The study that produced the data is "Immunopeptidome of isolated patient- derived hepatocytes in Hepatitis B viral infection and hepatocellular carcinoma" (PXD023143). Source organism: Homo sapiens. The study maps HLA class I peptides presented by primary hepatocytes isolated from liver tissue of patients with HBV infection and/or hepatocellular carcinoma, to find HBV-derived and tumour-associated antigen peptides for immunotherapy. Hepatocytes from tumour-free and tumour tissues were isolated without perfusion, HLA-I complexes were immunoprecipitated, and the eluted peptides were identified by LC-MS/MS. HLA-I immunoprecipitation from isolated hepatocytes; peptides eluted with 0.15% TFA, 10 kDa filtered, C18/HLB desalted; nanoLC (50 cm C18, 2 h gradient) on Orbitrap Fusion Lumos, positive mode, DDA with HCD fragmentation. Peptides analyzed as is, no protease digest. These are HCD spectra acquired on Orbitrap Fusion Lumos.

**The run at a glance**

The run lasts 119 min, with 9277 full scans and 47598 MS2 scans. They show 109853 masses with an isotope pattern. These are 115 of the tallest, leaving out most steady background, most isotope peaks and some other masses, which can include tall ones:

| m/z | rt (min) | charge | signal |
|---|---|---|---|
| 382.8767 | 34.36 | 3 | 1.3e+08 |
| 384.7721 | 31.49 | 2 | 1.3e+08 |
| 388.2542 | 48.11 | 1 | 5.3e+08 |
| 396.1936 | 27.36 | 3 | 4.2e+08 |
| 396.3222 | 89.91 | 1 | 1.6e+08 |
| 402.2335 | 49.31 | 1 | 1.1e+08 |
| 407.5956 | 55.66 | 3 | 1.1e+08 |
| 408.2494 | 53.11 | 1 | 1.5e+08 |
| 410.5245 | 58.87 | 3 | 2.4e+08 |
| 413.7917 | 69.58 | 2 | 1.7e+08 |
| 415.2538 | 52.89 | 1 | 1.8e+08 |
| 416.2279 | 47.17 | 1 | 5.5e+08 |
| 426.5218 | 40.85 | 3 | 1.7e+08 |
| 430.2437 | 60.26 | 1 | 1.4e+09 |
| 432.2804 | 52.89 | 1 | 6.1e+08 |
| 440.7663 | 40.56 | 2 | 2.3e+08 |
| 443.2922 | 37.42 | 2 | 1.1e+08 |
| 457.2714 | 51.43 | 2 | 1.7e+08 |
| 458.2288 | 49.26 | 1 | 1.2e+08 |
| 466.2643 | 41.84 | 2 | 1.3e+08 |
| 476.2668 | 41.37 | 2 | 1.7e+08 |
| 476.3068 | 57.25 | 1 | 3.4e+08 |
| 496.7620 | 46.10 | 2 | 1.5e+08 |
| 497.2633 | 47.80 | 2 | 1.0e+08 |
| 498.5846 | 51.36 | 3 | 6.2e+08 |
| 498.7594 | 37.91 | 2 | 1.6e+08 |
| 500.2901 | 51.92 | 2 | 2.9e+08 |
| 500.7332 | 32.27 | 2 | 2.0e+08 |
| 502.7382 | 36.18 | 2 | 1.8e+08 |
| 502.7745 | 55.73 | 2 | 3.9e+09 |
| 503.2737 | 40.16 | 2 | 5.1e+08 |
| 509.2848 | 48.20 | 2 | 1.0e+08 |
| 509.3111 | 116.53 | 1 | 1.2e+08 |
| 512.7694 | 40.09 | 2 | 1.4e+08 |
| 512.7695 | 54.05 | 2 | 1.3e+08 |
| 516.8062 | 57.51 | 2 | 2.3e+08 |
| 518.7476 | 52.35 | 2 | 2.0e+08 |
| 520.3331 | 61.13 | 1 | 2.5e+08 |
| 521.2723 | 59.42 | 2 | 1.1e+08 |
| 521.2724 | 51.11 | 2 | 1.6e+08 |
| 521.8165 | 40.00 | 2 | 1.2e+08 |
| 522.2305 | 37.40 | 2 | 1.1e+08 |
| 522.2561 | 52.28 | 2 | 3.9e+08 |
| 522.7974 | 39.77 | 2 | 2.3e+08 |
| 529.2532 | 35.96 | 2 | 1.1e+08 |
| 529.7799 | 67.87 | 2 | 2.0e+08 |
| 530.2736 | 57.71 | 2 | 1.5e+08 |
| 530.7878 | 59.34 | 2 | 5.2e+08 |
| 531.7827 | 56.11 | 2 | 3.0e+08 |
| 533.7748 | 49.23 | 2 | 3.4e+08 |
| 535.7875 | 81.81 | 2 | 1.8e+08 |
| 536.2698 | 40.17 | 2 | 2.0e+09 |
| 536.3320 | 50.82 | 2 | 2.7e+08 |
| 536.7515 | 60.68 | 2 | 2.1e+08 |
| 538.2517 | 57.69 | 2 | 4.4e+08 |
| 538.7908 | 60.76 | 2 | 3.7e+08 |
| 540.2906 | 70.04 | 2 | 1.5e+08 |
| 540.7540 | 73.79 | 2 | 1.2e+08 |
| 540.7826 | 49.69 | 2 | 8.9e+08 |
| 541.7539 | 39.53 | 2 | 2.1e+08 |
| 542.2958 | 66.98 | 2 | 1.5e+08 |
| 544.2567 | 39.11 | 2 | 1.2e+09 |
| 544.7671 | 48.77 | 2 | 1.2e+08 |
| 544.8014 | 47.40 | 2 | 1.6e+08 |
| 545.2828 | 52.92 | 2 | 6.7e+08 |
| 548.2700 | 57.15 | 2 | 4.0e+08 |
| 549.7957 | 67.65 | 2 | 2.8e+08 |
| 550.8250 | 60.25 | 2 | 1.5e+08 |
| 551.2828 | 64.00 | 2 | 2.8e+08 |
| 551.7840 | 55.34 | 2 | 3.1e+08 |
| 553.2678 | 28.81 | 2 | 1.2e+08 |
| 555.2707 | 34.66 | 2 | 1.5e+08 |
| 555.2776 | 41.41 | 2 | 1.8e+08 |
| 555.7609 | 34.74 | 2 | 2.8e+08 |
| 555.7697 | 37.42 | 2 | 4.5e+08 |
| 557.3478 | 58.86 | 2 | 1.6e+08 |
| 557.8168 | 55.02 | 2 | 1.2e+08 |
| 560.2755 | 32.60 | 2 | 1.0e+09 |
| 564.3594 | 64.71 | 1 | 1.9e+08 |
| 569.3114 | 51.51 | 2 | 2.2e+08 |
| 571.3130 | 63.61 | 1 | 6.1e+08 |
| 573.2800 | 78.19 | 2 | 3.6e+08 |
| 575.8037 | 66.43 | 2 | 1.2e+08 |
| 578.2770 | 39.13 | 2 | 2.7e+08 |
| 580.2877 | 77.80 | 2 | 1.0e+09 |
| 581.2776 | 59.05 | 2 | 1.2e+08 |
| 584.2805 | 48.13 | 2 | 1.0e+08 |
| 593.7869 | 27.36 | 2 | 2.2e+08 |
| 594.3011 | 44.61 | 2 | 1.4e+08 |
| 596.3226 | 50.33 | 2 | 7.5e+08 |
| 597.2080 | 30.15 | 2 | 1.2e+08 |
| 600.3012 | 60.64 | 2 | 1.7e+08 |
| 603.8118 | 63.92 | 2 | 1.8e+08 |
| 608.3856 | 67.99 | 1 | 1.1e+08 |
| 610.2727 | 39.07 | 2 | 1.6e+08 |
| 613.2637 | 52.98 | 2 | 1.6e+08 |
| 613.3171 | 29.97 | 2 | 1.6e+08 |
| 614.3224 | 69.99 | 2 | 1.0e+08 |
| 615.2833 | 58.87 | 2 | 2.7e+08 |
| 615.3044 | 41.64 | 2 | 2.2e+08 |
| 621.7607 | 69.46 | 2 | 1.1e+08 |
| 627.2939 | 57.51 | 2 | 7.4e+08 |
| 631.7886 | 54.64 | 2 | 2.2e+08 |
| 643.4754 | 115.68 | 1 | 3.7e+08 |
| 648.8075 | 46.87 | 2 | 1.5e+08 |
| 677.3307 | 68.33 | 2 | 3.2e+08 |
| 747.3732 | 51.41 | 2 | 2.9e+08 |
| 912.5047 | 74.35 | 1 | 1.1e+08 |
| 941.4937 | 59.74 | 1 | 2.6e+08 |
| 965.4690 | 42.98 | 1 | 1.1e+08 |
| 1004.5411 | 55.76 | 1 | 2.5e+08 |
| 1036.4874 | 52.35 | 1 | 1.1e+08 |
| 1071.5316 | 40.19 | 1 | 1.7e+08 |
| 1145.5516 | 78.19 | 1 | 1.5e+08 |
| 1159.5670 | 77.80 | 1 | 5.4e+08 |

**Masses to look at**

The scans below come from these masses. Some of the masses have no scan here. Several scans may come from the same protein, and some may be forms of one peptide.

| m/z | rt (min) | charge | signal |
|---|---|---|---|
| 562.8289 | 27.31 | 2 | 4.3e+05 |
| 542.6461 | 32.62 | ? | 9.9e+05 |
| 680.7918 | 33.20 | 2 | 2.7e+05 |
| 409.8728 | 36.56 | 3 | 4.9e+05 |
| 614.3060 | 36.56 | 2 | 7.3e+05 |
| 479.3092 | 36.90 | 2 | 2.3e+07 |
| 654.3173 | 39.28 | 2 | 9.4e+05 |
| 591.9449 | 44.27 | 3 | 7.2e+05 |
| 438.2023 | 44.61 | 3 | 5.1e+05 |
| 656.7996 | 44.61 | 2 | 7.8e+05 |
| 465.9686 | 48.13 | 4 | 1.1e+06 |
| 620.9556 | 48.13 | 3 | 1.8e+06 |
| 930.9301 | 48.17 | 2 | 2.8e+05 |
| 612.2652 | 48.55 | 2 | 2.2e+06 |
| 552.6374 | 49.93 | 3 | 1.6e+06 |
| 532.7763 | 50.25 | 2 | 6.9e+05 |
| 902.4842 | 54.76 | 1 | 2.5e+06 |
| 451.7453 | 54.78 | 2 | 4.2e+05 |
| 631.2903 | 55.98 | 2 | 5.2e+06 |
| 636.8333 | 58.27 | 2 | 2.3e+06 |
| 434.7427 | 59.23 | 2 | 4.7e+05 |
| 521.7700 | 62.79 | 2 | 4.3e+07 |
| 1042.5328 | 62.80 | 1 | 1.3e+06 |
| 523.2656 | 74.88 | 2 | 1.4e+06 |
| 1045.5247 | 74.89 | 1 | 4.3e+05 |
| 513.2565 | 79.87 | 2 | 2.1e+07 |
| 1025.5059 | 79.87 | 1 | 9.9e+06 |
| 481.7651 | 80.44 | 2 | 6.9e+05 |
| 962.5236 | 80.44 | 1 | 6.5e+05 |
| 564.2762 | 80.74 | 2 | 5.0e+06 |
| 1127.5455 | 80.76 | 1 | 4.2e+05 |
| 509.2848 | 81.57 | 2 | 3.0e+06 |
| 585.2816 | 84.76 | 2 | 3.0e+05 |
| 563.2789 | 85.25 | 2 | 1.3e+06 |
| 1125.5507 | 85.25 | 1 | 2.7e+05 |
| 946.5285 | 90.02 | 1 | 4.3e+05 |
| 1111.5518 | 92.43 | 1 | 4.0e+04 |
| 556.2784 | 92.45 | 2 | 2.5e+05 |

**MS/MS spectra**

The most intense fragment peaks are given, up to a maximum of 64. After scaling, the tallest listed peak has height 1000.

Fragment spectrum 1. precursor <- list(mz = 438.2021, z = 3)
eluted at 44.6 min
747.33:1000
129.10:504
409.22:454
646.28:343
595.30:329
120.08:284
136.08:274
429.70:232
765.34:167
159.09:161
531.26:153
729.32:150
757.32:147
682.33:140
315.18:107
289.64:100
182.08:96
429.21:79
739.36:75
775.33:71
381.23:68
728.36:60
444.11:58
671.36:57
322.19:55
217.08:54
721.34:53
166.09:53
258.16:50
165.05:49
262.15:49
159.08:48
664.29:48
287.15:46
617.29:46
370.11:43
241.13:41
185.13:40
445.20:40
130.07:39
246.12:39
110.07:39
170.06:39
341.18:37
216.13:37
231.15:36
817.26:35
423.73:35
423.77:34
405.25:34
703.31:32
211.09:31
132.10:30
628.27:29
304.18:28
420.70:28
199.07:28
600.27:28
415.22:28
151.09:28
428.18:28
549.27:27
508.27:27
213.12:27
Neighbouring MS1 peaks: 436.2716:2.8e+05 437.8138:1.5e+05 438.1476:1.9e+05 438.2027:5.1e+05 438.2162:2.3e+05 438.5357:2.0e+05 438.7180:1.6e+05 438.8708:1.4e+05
Match: SKDNEGSWFRS
ID confidence: almost certain
Assignments: 262.15 y2+, 409.22 y3+, 595.30 y4+, 682.33 y5+, 739.36 y6+, 216.13 b2+, 166.09 b3++, 445.20 b4+, 289.64 y4-NH3++, 721.34 y6-H2O+, 428.18 b4-NH3+, 120.08 immonium F, 159.09 immonium W

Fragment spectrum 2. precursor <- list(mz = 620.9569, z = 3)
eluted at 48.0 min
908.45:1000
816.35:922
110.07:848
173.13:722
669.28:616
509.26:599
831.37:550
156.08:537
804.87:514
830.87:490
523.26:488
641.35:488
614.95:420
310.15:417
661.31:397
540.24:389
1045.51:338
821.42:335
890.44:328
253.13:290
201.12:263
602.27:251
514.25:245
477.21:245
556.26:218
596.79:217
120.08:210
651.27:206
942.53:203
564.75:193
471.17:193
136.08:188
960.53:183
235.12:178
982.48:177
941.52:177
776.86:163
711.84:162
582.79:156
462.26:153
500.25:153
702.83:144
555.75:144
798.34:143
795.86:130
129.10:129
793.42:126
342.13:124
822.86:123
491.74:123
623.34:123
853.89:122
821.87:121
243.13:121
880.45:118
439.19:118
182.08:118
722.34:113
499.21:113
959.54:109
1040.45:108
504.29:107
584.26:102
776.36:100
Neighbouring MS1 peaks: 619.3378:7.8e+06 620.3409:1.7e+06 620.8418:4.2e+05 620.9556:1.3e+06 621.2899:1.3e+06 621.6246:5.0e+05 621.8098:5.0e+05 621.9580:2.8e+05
Match: SLSDRYVSHFETEGPH
ID confidence: almost certain
Assignments: 156.08 y1+, 253.13 y2+, 310.15 y3+, 439.19 y4+, 540.24 y5+, 669.28 y6+, 816.35 y7+, 477.21 y8++, 1040.45 y9+, 830.87 y14++, 201.12 b2+, 722.34 b6+, 821.42 b7+, 908.45 b8+, 1045.51 b9+, 523.26 b9++, 596.79 b10++, 661.31 b11++, 711.84 b12++, 776.36 b13++, 804.87 b14++, 235.12 y2-H2O+, 651.27 y6-H2O+, 798.34 y7-H2O+, 821.87 y14-H2O++, 890.44 b8-H2O+, 514.25 b9-H2O++, 702.83 b12-H2O++, 795.86 b14-H2O++, 173.13 a2+, 793.42 a7+, 880.45 a8+, 614.95 prec-H2O+++, 110.07 immonium H, 120.08 immonium F, 136.08 immonium Y, 776.86 b13++ isotope, 831.37 y14++ isotope

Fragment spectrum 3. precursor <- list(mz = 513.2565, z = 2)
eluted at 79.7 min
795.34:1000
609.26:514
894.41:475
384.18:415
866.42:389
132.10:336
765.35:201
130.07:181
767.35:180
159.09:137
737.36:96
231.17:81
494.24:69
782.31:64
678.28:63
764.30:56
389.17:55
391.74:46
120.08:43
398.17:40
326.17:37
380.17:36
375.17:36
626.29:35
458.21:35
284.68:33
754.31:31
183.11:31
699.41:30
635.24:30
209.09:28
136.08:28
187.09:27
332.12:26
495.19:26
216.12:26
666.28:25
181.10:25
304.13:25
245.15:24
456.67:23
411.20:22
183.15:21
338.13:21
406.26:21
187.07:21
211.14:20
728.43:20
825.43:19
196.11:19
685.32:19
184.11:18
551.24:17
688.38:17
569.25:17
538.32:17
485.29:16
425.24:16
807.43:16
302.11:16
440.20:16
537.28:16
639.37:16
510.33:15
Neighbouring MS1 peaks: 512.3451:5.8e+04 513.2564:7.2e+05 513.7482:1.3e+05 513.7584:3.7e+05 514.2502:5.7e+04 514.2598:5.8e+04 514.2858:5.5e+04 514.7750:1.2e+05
Match: (pyro)-QPERDWVL
ID confidence: almost certain
Assignments: 132.10 y1+, 231.17 y2+, 688.38 y5+, 209.09 b2+, 338.13 b3+, 494.24 b4+, 609.26 b5+, 795.34 b6+, 398.17 b6++, 894.41 b7+, 389.17 b6-H2O++, 181.10 a2+, 767.35 a6+, 866.42 a7+, 302.11 internal DW, 458.21 internal RDW, 159.09 immonium W

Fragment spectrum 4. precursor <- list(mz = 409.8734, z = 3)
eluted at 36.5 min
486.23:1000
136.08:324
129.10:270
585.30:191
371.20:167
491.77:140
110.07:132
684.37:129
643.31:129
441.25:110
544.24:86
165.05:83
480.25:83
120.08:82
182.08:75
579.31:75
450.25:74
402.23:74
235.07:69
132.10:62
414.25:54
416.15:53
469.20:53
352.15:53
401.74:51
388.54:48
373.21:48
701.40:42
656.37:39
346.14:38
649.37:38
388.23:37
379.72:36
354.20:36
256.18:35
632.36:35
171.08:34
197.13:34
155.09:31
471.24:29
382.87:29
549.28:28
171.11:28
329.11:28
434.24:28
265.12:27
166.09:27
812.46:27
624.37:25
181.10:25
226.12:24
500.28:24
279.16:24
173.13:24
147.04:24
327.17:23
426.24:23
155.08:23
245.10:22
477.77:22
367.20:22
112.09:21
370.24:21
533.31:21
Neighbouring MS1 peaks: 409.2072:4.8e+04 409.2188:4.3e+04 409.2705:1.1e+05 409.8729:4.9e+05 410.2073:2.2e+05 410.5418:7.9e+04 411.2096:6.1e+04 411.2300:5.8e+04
Match: RVDDVVKSM(ox)Y
ID confidence: almost certain
Assignments: 182.08 y1+, 329.11 y2+, 416.15 y3+, 544.24 y4+, 643.31 y5+, 256.18 b2+, 371.20 b3+, 486.23 b4+, 585.30 b5+, 684.37 b6+, 812.46 b7+, 450.25 b8++, 265.12 y2-CH4SO+, 352.15 y3-CH4SO+, 480.25 y4-CH4SO+, 579.31 y5-CH4SO+, 120.08 b2-NH3++, 469.20 b4-NH3+, 441.25 b8-H2O++, 656.37 a6+, 388.54 prec-CH4SO+++, 235.07 internal SM(ox), 112.09 immonium R-NH3, 136.08 immonium Y

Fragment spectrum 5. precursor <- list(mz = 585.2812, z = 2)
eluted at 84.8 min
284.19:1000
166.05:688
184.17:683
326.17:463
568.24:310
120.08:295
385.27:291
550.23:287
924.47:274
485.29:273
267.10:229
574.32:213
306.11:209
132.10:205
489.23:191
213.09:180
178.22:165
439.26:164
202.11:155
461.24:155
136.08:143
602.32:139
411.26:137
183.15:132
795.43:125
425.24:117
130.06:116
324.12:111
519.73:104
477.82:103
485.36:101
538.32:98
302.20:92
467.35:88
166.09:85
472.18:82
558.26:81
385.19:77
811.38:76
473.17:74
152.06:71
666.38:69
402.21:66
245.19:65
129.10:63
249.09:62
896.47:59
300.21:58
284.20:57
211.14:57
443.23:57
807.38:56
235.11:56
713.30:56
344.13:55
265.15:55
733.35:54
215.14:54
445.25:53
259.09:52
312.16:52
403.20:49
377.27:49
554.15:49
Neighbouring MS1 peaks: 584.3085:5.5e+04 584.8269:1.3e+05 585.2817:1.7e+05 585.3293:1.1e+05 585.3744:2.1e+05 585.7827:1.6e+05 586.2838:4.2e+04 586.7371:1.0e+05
Match: LPDLYPFGTM(ox)
ID confidence: almost certain
Assignments: 166.05 y1+, 267.10 y2+, 324.12 y3+, 568.24 y5+, 211.14 b2+, 326.17 b3+, 439.26 b4+, 602.32 b5+, 249.09 y2-H2O+, 306.11 y3-H2O+, 550.23 y5-H2O+, 713.30 y6-H2O+, 183.15 a2+, 411.26 a4+, 574.32 a5+, 403.20 internal PFGT, 489.23 internal PDLY, 733.35 internal PDLYPF, 120.08 immonium F, 136.08 immonium Y
Likely interfering peptide: LPVDIQEEIL, charge 2, m/z 584.83; its peaks: 132.10 y1+, 245.19 y2+, 425.24 b4+, 538.32 b5+, 666.38 b6+, 795.43 b7+, 924.47 b8+

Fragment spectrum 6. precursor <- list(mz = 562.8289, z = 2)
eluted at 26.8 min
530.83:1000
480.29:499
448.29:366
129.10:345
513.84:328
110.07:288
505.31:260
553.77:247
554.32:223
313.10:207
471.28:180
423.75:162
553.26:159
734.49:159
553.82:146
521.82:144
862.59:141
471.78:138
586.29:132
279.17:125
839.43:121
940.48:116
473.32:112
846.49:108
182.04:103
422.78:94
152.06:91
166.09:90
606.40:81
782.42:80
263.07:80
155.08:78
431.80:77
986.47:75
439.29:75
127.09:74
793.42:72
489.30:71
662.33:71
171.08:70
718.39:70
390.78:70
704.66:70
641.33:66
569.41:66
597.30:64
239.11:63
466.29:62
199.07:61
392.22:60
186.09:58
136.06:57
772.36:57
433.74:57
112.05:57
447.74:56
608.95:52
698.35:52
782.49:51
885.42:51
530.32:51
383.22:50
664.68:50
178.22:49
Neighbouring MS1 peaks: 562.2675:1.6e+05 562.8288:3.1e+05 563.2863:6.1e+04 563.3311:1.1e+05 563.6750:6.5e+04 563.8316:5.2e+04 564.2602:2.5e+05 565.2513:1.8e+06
Match: DM(ox)KKKAKLF
ID confidence: almost certain
Assignments: 166.09 y1+, 279.17 y2+, 606.40 y5+, 734.49 y6+, 862.59 y7+, 431.80 y7++, 505.31 y8++, 263.07 b2+, 718.39 b6+, 846.49 b7+, 423.75 b7++, 480.29 b8++, 473.32 y8-CH4SO++, 199.07 b2-CH4SO+, 782.49 b7-CH4SO+, 471.28 b8-H2O++, 471.78 b8-NH3++, 530.83 prec-CH4SO++, 553.82 prec-H2O++, 554.32 prec-NH3++

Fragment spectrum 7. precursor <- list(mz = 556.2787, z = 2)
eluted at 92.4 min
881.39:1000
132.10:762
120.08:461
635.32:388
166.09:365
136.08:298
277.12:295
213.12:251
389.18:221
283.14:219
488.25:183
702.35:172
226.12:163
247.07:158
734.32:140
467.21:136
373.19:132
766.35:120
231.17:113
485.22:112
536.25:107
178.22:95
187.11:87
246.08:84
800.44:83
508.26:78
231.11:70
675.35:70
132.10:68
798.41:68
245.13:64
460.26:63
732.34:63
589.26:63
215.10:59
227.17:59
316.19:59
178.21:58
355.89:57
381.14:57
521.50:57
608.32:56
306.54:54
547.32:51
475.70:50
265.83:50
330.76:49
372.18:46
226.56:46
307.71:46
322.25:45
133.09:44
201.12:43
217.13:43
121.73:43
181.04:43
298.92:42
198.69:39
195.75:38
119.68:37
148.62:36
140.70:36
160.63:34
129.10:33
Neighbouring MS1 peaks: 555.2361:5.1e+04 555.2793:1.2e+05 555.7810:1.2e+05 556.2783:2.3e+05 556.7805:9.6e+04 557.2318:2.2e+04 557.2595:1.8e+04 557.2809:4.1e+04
Match: FPQYVMDVL
ID confidence: almost certain
Assignments: 132.10 y1+, 231.17 y2+, 245.13 b2+, 373.19 b3+, 536.25 b4+, 635.32 b5+, 766.35 b6+, 881.39 b7+, 217.13 a2+, 508.26 a4+, 187.11 internal DV-CO, 215.10 internal DV, 226.12 internal PQ, 247.07 internal MD, 389.18 internal PQY, 488.25 internal PQYV, 734.32 internal PQYVMD, 120.08 immonium F, 136.08 immonium Y

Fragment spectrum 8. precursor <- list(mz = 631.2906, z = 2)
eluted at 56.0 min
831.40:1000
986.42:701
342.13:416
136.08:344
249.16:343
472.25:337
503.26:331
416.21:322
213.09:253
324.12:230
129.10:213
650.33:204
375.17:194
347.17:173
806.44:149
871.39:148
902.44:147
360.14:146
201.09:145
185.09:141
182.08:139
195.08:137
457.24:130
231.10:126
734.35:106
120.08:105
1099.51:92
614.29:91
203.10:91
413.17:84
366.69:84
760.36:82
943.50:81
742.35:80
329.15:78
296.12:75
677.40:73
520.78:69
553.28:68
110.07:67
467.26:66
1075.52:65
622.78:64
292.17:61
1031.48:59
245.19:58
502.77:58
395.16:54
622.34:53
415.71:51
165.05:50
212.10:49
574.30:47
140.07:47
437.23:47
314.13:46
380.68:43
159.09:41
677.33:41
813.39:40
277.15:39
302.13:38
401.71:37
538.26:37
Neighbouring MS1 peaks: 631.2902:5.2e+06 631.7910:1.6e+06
Match: ETEAPGGYKFY
ID confidence: almost certain
Assignments: 182.08 y1+, 329.15 y2+, 457.24 y3+, 677.33 y5+, 734.35 y6+, 831.40 y7+, 416.21 y7++, 902.44 y8+, 1031.48 y9+, 231.10 b2+, 360.14 b3+, 213.09 b2-H2O+, 342.13 b3-H2O+, 413.17 b4-H2O+, 203.10 a2+, 201.09 internal EA, 212.10 internal PGG, 292.17 internal YK, 302.13 internal TEA, 375.17 internal PGGY, 503.26 internal PGGYK, 650.33 internal PGGYKF, 120.08 immonium F, 136.08 immonium Y
Likely interfering peptide: YIDEQFERY, charge 2, m/z 631.79; its peaks: 277.15 b2+, 614.29 y4+, 742.35 y5+, 871.39 y6+, 986.42 y7+, 1099.51 y8+

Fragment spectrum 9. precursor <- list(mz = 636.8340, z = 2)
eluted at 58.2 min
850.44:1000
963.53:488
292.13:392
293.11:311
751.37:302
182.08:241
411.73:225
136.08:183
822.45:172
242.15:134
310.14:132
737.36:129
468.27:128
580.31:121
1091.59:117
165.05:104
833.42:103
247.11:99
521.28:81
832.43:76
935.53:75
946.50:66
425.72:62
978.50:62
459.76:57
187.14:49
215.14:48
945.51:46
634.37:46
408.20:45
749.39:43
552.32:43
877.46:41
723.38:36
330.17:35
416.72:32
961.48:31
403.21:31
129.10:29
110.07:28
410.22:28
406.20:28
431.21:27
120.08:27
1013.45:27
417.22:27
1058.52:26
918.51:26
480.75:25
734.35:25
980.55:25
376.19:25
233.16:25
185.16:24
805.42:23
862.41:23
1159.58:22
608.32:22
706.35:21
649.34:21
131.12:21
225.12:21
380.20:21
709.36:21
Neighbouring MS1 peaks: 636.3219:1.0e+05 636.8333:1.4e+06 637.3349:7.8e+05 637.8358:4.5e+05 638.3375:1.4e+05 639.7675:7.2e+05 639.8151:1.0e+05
Match: LTDIHGNVLQY
ID confidence: almost certain
Assignments: 182.08 y1+, 310.14 y2+, 1058.52 y9+, 1159.58 y10+, 215.14 b2+, 330.17 b3+, 580.31 b5+, 751.37 b7+, 376.19 b7++, 850.44 b8+, 425.72 b8++, 963.53 b9+, 1091.59 b10+, 292.13 y2-H2O+, 293.11 y2-NH3+, 406.20 y3-NH3+, 734.35 b7-NH3+, 832.43 b8-H2O+, 833.42 b8-NH3+, 416.72 b8-H2O++, 417.22 b8-NH3++, 945.51 b9-H2O+, 946.50 b9-NH3+, 187.14 a2+, 552.32 a5+, 723.38 a7+, 822.45 a8+, 935.53 a9+, 242.15 internal LQ, 408.20 internal HGNV, 110.07 immonium H, 136.08 immonium Y

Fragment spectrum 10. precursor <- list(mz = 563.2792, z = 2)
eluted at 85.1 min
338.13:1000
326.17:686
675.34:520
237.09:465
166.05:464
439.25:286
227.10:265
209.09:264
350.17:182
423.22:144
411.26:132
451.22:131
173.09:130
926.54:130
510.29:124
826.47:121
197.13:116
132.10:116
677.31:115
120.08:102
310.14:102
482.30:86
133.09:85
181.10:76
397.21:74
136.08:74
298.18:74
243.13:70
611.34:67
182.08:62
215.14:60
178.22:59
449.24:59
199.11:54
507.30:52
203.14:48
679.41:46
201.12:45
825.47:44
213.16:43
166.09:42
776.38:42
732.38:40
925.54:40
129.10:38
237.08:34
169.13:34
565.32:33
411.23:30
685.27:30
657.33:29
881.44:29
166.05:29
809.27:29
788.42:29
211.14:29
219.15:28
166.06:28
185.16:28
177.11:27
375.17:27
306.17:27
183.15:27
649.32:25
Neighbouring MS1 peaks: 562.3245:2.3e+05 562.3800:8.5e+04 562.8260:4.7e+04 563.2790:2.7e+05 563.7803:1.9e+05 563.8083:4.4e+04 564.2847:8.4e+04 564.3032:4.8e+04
Match: (pyro)-QPELPEVIAM(ox)
ID confidence: almost certain
Assignments: 166.05 y1+, 237.09 y2+, 350.17 y3+, 449.24 y4+, 675.34 y6+, 788.42 y7+, 209.09 b2+, 338.13 b3+, 451.22 b4+, 677.31 b6+, 776.38 b7+, 173.09 y2-CH4SO+, 611.34 y6-CH4SO+, 657.33 y6-H2O+, 181.10 a2+, 310.14 a3+, 423.22 a4+, 649.32 a6+, 183.15 internal LP-CO, 185.16 internal VI-CO, 199.11 internal PE-CO, 211.14 internal LP, 213.16 internal VI, 215.14 internal EL-CO, 227.10 internal PE, 243.13 internal EL, 326.17 internal PEV, 439.25 internal LPEV, 510.29 internal PEVIA

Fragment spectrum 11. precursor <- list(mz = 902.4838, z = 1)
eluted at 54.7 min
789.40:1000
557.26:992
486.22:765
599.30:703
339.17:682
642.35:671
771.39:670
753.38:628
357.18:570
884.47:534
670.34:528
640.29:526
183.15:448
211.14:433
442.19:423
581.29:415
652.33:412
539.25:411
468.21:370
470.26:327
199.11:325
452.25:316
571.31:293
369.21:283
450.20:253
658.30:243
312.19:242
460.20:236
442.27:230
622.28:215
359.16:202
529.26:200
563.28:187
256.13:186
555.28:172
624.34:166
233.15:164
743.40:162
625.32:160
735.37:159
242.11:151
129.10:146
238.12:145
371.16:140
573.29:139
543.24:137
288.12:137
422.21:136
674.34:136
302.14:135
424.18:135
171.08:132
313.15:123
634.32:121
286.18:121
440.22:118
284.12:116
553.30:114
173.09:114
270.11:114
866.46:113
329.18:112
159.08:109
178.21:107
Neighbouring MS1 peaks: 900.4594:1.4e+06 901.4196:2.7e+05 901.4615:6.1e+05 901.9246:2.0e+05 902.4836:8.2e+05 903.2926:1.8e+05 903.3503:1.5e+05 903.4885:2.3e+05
Match: LPTGTEATL
ID confidence: almost certain
Assignments: 233.15 y2+, 789.40 y8+, 211.14 b2+, 312.19 b3+, 369.21 b4+, 470.26 b5+, 599.30 b6+, 670.34 b7+, 771.39 b8+, 286.18 y3-H2O+, 573.29 y6-H2O+, 674.34 y7-H2O+, 452.25 b5-H2O+, 581.29 b6-H2O+, 652.33 b7-H2O+, 753.38 b8-H2O+, 183.15 a2+, 442.27 a5+, 571.31 a6+, 642.35 a7+, 743.40 a8+, 884.47 prec-H2O+, 238.12 internal PTG-H2O, 256.13 internal PTG, 270.11 internal GTE-H2O, 284.12 internal TEA-H2O, 288.12 internal GTE, 302.14 internal TEA, 357.18 internal PTGT, 359.16 internal GTEA, 486.22 internal PTGTE, 557.26 internal PTGTEA

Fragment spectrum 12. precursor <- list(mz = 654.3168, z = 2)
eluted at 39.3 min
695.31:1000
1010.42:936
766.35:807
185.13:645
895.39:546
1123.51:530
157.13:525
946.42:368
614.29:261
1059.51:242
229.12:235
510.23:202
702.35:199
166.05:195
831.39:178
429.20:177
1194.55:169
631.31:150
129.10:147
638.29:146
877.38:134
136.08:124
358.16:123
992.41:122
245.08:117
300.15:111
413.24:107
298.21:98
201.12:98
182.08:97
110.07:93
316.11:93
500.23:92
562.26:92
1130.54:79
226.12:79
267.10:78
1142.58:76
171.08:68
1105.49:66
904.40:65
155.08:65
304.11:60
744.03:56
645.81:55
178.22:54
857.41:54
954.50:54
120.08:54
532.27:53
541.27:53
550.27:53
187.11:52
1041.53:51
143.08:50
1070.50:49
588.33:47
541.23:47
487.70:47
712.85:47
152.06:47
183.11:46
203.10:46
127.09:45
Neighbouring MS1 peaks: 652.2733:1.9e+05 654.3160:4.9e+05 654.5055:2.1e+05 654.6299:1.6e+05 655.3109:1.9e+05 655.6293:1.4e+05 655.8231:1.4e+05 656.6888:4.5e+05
Match: LALDEAGQRSTM(ox)
ID confidence: almost certain
Assignments: 166.05 y1+, 267.10 y2+, 510.23 y4+, 638.29 y5+, 695.31 y6+, 766.35 y7+, 895.39 y8+, 1010.42 y9+, 1123.51 y10+, 562.26 y10++, 1194.55 y11+, 185.13 b2+, 298.21 b3+, 413.24 b4+, 954.50 b9+, 1041.53 b10+, 1142.58 b11+, 203.10 y2-CH4SO+, 631.31 y6-CH4SO+, 702.35 y7-CH4SO+, 831.39 y8-CH4SO+, 877.38 y8-H2O+, 946.42 y9-CH4SO+, 992.41 y9-H2O+, 1059.51 y10-CH4SO+, 1105.49 y10-H2O+, 1130.54 y11-CH4SO+, 157.13 a2+, 645.81 prec-NH3++, 201.12 internal LD-CO, 229.12 internal LD, 245.08 internal DE, 300.15 internal ALD, 316.11 internal DEA, 358.16 internal LDE, 429.20 internal ALDE

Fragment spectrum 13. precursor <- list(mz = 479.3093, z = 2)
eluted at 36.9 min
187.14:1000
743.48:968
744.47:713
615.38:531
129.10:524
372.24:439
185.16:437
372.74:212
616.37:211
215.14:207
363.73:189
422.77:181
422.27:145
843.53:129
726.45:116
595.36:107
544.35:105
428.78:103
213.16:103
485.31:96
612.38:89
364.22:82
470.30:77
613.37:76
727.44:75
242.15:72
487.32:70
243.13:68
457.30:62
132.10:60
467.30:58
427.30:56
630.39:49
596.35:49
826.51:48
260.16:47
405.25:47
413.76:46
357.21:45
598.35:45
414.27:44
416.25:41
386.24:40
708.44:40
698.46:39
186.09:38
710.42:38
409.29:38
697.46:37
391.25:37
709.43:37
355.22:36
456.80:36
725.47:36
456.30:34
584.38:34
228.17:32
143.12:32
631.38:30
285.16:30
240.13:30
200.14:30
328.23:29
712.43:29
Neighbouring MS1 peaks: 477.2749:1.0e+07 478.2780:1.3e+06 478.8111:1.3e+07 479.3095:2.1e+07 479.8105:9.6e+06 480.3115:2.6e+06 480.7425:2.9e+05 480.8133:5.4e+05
Match: TLKAKVGQL
ID confidence: almost certain
Assignments: 132.10 y1+, 260.16 y2+, 416.25 y4+, 544.35 y5+, 615.38 y6+, 743.48 y7+, 372.24 y7++, 428.78 y8++, 215.14 b2+, 414.27 b4+, 698.46 b7+, 826.51 b8+, 413.76 b8++, 242.15 y2-H2O+, 243.13 y2-NH3+, 598.35 y6-NH3+, 726.45 y7-NH3+, 363.73 y7-NH3++, 405.25 b8-NH3++, 187.14 a2+, 470.30 prec-H2O++, 186.09 internal GQ, 200.14 internal KA, 228.17 internal KV, 285.16 internal VGQ, 328.23 internal KAK, 427.30 internal KAKV

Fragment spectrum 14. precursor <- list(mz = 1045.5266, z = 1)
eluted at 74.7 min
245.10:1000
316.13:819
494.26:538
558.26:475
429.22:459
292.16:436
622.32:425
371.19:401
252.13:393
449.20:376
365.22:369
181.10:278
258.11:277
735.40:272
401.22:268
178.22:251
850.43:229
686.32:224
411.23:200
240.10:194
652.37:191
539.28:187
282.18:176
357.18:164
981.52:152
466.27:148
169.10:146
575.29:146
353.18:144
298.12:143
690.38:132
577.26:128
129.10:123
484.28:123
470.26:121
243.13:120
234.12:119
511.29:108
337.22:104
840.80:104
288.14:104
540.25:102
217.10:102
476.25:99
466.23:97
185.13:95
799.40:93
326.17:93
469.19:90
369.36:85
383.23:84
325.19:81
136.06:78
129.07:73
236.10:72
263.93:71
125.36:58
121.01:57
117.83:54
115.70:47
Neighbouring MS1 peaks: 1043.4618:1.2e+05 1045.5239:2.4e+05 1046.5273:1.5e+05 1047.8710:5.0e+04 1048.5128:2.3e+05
Match: M(ox)PALEQLDL
ID confidence: almost certain
Assignments: 245.10 b2+, 316.13 b3+, 429.22 b4+, 558.26 b5+, 686.32 b6+, 799.40 b7+, 470.26 y4-H2O+, 181.10 b2-CH4SO+, 252.13 b3-CH4SO+, 365.22 b4-CH4SO+, 494.26 b5-CH4SO+, 540.25 b5-H2O+, 622.32 b6-CH4SO+, 735.40 b7-CH4SO+, 850.43 b8-CH4SO+, 217.10 a2+, 288.14 a3+, 401.22 a4+, 981.52 prec-CH4SO+, 282.18 internal PAL, 353.18 internal LEQ-H2O, 357.18 internal QLD, 371.19 internal LEQ, 411.23 internal PALE, 484.28 internal LEQL, 539.28 internal PALEQ, 652.37 internal PALEQL

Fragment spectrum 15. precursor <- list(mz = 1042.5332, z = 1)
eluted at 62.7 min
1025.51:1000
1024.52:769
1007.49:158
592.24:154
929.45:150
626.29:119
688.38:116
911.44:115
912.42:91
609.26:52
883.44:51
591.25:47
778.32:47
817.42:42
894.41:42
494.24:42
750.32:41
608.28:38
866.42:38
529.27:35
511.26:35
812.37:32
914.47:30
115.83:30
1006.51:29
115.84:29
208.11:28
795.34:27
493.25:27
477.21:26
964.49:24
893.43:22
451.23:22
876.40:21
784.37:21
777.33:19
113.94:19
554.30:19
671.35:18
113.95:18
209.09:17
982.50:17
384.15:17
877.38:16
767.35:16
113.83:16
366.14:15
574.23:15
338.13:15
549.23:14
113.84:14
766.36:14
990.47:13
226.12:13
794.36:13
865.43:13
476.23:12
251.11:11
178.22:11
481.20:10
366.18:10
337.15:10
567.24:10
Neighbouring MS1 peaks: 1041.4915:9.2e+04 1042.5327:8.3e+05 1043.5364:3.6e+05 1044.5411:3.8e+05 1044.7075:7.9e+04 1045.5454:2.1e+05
Against scan 3, the neutral mass is about 17.03 Da heavier. The peaks in common include that scan's y5+. Moved by the same mass: scan 3's b2+ to 226.12, b4+ to 511.26, b5+ to 626.29, b6+ to 812.37, b7+ to 911.44.
Match: QPERDWVL
ID confidence: almost certain
Assignments: 688.38 y5+, 817.42 y6+, 914.47 y7+, 226.12 b2+, 511.26 b4+, 626.29 b5+, 812.37 b6+, 911.44 b7+, 671.35 y5-NH3+, 493.25 b4-H2O+, 494.24 b4-NH3+, 608.28 b5-H2O+, 609.26 b5-NH3+, 794.36 b6-H2O+, 795.34 b6-NH3+, 893.43 b7-H2O+, 894.41 b7-NH3+, 784.37 a6+, 883.44 a7+, 1024.52 prec-H2O+, 1025.51 prec-NH3+

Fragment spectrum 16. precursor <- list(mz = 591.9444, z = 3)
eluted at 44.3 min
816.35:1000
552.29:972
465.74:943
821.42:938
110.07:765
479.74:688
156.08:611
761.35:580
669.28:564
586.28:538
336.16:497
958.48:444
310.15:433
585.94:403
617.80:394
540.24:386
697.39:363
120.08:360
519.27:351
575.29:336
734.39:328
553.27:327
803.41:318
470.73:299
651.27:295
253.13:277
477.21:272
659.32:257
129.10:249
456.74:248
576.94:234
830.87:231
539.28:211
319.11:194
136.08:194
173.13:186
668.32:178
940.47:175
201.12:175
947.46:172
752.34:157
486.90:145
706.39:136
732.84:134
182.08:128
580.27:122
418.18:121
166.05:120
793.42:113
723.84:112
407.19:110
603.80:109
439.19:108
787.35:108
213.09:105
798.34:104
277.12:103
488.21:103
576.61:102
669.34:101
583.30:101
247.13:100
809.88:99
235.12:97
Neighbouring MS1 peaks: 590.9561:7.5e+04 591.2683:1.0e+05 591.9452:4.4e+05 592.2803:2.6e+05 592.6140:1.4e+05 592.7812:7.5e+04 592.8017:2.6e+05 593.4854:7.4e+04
Relative to scan 2, the neutral mass is about 87.04 Da lighter. Shared peaks include scan 2's y2+, y3+, y4+, y5+, y6+, y7+, y8++ and y14++. Moved by the same mass, divided by the ion's charge: scan 2's b7+ to 734.39 (b6+ here), b8+ to 821.42 (b7+ here), b9+ to 958.48 (b8+ here), b9++ to 479.74 (b8++ here), b10++ to 553.27 (b9++ here).
Match: LSDRYVSHFETEGPH
ID confidence: almost certain
Assignments: 156.08 y1+, 253.13 y2+, 310.15 y3+, 439.19 y4+, 540.24 y5+, 669.28 y6+, 816.35 y7+, 477.21 y8++, 486.90 y12+++, 787.35 y13++, 830.87 y14++, 201.12 b2+, 734.39 b6+, 821.42 b7+, 958.48 b8+, 479.74 b8++, 553.27 b9++, 617.80 b10++, 668.32 b11++, 732.84 b12++, 761.35 b13++, 809.88 b14++, 235.12 y2-H2O+, 651.27 y6-H2O+, 798.34 y7-H2O+, 803.41 b7-H2O+, 470.73 b8-H2O++, 659.32 b11-H2O++, 723.84 b12-H2O++, 173.13 a2+, 706.39 a6+, 793.42 a7+, 585.94 prec-H2O+++, 277.12 internal FE, 110.07 immonium H, 120.08 immonium F, 136.08 immonium Y, 586.28 prec-H2O+++ isotope

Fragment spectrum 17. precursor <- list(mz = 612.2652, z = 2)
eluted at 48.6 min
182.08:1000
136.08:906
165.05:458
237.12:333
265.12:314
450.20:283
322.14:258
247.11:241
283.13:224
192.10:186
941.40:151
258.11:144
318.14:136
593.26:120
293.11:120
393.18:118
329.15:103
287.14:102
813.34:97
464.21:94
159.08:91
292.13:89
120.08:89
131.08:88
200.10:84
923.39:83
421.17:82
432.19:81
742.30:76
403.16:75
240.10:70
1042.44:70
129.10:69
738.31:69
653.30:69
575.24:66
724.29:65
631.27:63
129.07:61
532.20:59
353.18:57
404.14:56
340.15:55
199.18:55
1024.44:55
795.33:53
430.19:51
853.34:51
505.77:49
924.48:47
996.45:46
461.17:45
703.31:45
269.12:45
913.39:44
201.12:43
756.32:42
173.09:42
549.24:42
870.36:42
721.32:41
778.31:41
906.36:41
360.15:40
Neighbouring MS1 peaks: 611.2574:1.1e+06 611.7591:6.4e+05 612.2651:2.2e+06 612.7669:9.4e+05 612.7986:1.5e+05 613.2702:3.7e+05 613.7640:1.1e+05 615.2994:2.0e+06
Match: YTAQEYGAGTY
ID confidence: almost certain
Assignments: 182.08 y1+, 283.13 y2+, 340.15 y3+, 631.27 y6+, 265.12 b2+, 464.21 b4+, 593.26 b5+, 756.32 b6+, 813.34 b7+, 941.40 b9+, 1042.44 b10+, 322.14 y3-H2O+, 393.18 y4-H2O+, 450.20 y5-H2O+, 742.30 y7-H2O+, 870.36 y8-H2O+, 247.11 b2-H2O+, 318.14 b3-H2O+, 575.24 b5-H2O+, 738.31 b6-H2O+, 795.33 b7-H2O+, 923.39 b9-H2O+, 1024.44 b10-H2O+, 237.12 a2+, 129.07 internal GA, 131.08 internal GT-CO, 159.08 internal GT, 173.09 internal TA, 200.10 internal AQ, 240.10 internal QE-H2O, 258.11 internal QE, 287.14 internal GAGT, 292.13 internal YGA, 293.11 internal EY, 329.15 internal AQE, 403.16 internal QEY-H2O, 421.17 internal QEY, 430.19 internal TAQE, 136.08 immonium Y

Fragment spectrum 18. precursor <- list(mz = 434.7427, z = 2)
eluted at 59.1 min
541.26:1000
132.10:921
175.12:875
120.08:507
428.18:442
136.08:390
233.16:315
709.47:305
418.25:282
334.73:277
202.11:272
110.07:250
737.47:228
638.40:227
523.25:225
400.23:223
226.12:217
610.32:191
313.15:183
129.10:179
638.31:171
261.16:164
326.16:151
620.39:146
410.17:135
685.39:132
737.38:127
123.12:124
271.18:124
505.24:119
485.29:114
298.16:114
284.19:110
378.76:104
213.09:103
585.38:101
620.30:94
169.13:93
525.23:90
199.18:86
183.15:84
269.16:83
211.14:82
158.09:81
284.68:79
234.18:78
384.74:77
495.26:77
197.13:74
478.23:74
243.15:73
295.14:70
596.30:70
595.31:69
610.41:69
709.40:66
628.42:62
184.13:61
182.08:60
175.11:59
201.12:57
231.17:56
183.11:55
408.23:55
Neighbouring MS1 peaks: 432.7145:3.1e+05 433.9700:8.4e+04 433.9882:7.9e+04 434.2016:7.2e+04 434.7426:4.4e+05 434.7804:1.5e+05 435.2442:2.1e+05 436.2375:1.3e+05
Match: PDASGIPVI
ID confidence: more likely than not
Assignments: 132.10 y1+, 231.17 y2+, 213.09 b2+, 428.18 b5+, 541.26 b6+, 638.31 b7+, 737.38 b8+, 410.17 b5-H2O+, 523.25 b6-H2O+, 620.30 b7-H2O+, 610.32 a7+

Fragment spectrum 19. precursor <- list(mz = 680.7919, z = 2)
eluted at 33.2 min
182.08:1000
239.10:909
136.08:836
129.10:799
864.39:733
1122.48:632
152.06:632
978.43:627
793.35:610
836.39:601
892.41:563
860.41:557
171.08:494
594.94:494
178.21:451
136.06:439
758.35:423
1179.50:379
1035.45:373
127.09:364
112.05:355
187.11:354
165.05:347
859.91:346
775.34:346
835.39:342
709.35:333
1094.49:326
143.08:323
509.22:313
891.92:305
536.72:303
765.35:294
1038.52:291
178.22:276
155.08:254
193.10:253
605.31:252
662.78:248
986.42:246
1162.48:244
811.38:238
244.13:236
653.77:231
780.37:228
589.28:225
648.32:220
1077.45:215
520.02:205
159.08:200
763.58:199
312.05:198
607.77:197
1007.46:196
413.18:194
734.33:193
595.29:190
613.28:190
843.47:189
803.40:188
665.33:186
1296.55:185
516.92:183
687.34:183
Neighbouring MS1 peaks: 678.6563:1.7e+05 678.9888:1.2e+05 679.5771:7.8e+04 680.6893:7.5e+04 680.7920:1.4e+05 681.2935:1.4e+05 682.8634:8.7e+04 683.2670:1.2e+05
Match: ETDRAGYANGSGY
ID confidence: almost certain
Assignments: 182.08 y1+, 239.10 y2+, 793.35 b7+, 864.39 b8+, 978.43 b9+, 1035.45 b10+, 1122.48 b11+, 1179.50 b12+, 775.34 b7-H2O+, 509.22 b10-H2O++, 1162.48 b12-NH3+, 765.35 a7+, 836.39 a8+, 1007.46 a10+, 1094.49 a11+, 136.08 immonium Y

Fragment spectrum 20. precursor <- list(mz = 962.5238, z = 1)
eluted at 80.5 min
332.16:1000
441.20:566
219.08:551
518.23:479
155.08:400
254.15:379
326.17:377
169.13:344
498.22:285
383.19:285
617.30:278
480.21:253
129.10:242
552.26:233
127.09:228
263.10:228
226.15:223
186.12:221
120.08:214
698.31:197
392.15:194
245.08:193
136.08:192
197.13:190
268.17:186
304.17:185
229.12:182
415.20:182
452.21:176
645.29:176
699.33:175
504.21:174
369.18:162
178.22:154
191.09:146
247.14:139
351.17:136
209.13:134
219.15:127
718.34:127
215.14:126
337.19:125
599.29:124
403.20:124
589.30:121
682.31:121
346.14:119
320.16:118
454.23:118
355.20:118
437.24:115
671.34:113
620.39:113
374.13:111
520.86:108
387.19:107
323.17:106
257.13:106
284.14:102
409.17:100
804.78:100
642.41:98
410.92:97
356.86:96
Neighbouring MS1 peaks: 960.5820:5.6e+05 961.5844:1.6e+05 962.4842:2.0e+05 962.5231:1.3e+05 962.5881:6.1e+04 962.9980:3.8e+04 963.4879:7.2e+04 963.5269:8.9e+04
Match: M(ox)AIADVTLL
ID confidence: almost certain
Assignments: 219.08 b2+, 332.16 b3+, 403.20 b4+, 518.23 b5+, 617.30 b6+, 718.34 b7+, 155.08 b2-CH4SO+, 268.17 b3-CH4SO+, 454.23 b5-CH4SO+, 599.29 b6-H2O+, 191.09 a2+, 304.17 a3+, 589.30 a6+, 387.19 internal ADVT

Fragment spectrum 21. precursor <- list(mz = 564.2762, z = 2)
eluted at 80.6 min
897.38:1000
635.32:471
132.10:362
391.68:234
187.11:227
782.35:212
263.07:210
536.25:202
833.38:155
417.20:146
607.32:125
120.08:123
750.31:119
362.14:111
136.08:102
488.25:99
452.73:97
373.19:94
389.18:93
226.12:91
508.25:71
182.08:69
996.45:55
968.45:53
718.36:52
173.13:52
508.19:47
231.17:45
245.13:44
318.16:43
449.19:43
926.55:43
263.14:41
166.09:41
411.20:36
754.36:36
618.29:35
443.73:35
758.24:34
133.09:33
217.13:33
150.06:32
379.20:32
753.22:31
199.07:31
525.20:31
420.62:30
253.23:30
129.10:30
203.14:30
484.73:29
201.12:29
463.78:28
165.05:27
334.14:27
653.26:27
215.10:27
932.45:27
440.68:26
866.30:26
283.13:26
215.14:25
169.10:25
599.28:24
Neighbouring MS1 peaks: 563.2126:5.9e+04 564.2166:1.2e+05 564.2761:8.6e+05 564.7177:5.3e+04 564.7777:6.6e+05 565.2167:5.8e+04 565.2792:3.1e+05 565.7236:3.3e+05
Against scan 7, the neutral mass is about 16.00 Da heavier. Recurring here: scan 7's b2+, b3+, b4+, b5+, y1+ and y2+. Shifted by that mass: that scan's b6+ to 782.35, b7+ to 897.38.
Match: FPQYVM(ox)DVL
ID confidence: highly likely
Other contenders: PFQYVM(ox)DVL, less likely
Two adjacent residues could be the other way round.
Assignments (best match): 132.10 y1+, 231.17 y2+, 245.13 b2+, 373.19 b3+, 536.25 b4+, 635.32 b5+, 782.35 b6+, 897.38 b7+, 996.45 b8+, 618.29 b5-NH3+, 718.36 b6-CH4SO+, 833.38 b7-CH4SO+, 932.45 b8-CH4SO+, 217.13 a2+, 508.25 a4+, 607.32 a5+, 754.36 a6+, 187.11 internal DV-CO, 215.10 internal DV, 226.12 internal PQ, 263.07 internal M(ox)D, 263.14 internal YV, 362.14 internal VM(ox)D, 389.18 internal PQY, 488.25 internal PQYV, 525.20 internal YVM(ox)D, 750.31 internal PQYVM(ox)D, 120.08 immonium F, 136.08 immonium Y

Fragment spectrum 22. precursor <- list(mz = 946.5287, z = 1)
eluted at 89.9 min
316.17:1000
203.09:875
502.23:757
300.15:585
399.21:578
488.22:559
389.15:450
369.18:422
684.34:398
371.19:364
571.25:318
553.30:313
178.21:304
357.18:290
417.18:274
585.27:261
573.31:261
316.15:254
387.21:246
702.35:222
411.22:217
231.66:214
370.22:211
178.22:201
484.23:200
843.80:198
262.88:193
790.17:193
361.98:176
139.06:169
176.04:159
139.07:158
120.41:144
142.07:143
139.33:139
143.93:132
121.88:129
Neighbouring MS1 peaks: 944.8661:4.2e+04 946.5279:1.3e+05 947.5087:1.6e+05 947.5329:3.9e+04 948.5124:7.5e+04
Compared with scan 20, the neutral mass is about 16.00 Da lighter. Moved by the same mass: that scan's b2+ to 203.09, b3+ to 316.17, b4+ to 387.21, b5+ to 502.23, b7+ to 702.35.
Match: MAIADVTLL
ID confidence: almost certain
Assignments: 203.09 b2+, 316.17 b3+, 387.21 b4+, 502.23 b5+, 702.35 b7+, 484.23 b5-H2O+, 684.34 b7-H2O+, 300.15 internal IAD, 316.15 internal DVT, 371.19 internal AIAD

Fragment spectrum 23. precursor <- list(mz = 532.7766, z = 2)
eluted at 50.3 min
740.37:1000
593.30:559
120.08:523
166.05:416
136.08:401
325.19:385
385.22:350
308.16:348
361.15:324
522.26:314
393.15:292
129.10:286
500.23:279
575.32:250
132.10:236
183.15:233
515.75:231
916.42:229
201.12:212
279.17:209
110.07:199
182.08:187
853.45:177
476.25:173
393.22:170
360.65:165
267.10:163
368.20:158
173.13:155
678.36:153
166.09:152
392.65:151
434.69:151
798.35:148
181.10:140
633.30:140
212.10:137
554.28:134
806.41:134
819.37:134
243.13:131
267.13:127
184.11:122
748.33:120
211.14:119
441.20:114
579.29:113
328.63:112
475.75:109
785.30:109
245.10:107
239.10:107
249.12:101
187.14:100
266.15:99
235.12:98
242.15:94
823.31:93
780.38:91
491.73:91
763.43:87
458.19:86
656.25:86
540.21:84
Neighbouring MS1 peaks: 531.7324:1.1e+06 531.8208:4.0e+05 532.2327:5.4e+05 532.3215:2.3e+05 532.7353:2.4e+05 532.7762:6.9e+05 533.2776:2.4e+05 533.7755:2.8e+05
Match: NPIFAEKVM(ox)
ID confidence: almost certain
Assignments: 166.05 y1+, 393.22 y3+, 522.26 y4+, 593.30 y5+, 740.37 y6+, 853.45 y7+, 212.10 b2+, 325.19 b3+, 201.12 y2-CH4SO+, 308.16 b3-NH3+, 184.11 a2+, 476.25 internal FAEK, 120.08 immonium F

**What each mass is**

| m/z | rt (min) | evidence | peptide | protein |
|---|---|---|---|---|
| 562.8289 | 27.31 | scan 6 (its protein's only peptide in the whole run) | DM(ox)KKKAKLF | ABLIM1 (rests on one peptide) |
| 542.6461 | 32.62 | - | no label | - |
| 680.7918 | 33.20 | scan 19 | ETDRAGYANGSGY | DDX17 |
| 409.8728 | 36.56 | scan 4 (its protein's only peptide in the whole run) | RVDDVVKSM(ox)Y | TMEM98 (rests on one peptide) |
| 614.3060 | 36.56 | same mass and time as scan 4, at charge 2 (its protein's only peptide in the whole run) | RVDDVVKSM(ox)Y | TMEM98 (rests on one peptide) |
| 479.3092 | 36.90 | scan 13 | TLKAKVGQL | SERPING1 |
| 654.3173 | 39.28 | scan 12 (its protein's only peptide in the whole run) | LALDEAGQRSTM(ox) | CYBRD1 (rests on one peptide) |
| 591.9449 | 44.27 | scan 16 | LSDRYVSHFETEGPH | C4A (or a close relative) |
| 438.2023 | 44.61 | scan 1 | SKDNEGSWFRS | NIPSNAP1 |
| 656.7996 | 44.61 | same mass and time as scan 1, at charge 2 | SKDNEGSWFRS | NIPSNAP1 |
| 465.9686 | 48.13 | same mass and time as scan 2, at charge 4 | SLSDRYVSHFETEGPH | C4A (or a close relative) |
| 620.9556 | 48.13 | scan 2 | SLSDRYVSHFETEGPH | C4A (or a close relative) |
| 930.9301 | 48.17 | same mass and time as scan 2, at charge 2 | SLSDRYVSHFETEGPH | C4A (or a close relative) |
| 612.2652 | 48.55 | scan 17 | YTAQEYGAGTY | DDX17 |
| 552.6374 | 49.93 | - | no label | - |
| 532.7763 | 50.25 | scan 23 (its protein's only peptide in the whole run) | NPIFAEKVM(ox) | MAN1A1 (rests on one peptide) |
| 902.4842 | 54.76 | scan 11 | LPTGTEATL | ARID1B |
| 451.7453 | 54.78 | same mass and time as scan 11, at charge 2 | LPTGTEATL | ARID1B |
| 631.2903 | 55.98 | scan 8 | ETEAPGGYKFY | GLOD4 |
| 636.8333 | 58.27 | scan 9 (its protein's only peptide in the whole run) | LTDIHGNVLQY | BPNT1 (rests on one peptide) |
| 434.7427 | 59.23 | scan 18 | PDASGIPVI (uncertain) | - |
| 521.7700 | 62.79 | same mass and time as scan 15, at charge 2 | QPERDWVL | DDX17 |
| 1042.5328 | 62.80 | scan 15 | QPERDWVL | DDX17 |
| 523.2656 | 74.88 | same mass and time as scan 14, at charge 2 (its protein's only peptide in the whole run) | M(ox)PALEQLDL | LRRC32 (rests on one peptide) |
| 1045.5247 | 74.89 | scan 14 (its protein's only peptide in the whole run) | M(ox)PALEQLDL | LRRC32 (rests on one peptide) |
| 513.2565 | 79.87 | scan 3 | (pyro)-QPERDWVL | DDX17 |
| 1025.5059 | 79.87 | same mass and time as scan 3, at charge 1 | (pyro)-QPERDWVL | DDX17 |
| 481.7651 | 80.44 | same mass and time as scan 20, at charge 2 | M(ox)AIADVTLL | C4A (or a close relative) |
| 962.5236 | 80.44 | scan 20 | M(ox)AIADVTLL | C4A (or a close relative) |
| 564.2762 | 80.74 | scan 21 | FPQYVM(ox)DVL | DDX17 |
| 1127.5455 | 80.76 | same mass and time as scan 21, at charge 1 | FPQYVM(ox)DVL | DDX17 |
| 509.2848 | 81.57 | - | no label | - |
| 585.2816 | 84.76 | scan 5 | LPDLYPFGTM(ox) | DDX17 |
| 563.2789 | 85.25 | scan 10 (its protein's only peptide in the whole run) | (pyro)-QPELPEVIAM(ox) | CTNND1 (rests on one peptide) |
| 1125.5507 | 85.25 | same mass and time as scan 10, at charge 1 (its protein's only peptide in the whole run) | (pyro)-QPELPEVIAM(ox) | CTNND1 (rests on one peptide) |
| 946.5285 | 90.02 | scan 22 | MAIADVTLL | C4A (or a close relative) |
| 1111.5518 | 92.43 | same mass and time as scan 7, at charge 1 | FPQYVMDVL | DDX17 |
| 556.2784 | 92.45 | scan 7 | FPQYVMDVL | DDX17 |

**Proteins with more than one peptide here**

- Scans 2, 16, 20 and 22: 3 peptides of Complement C4-A (C4A, P0C0L4). These scans cover residues 1483-1491 and 1506-1521 of its 1744 residues. Each could also come from a close relative.
- Scans 3, 5, 7, 15, 17, 19 and 21: 5 peptides of Probable ATP-dependent RNA helicase DDX17 (DDX17, Q92841). These scans cover residues 71-80, 178-186, 454-461, 607-619 and 650-660 of its 729 residues.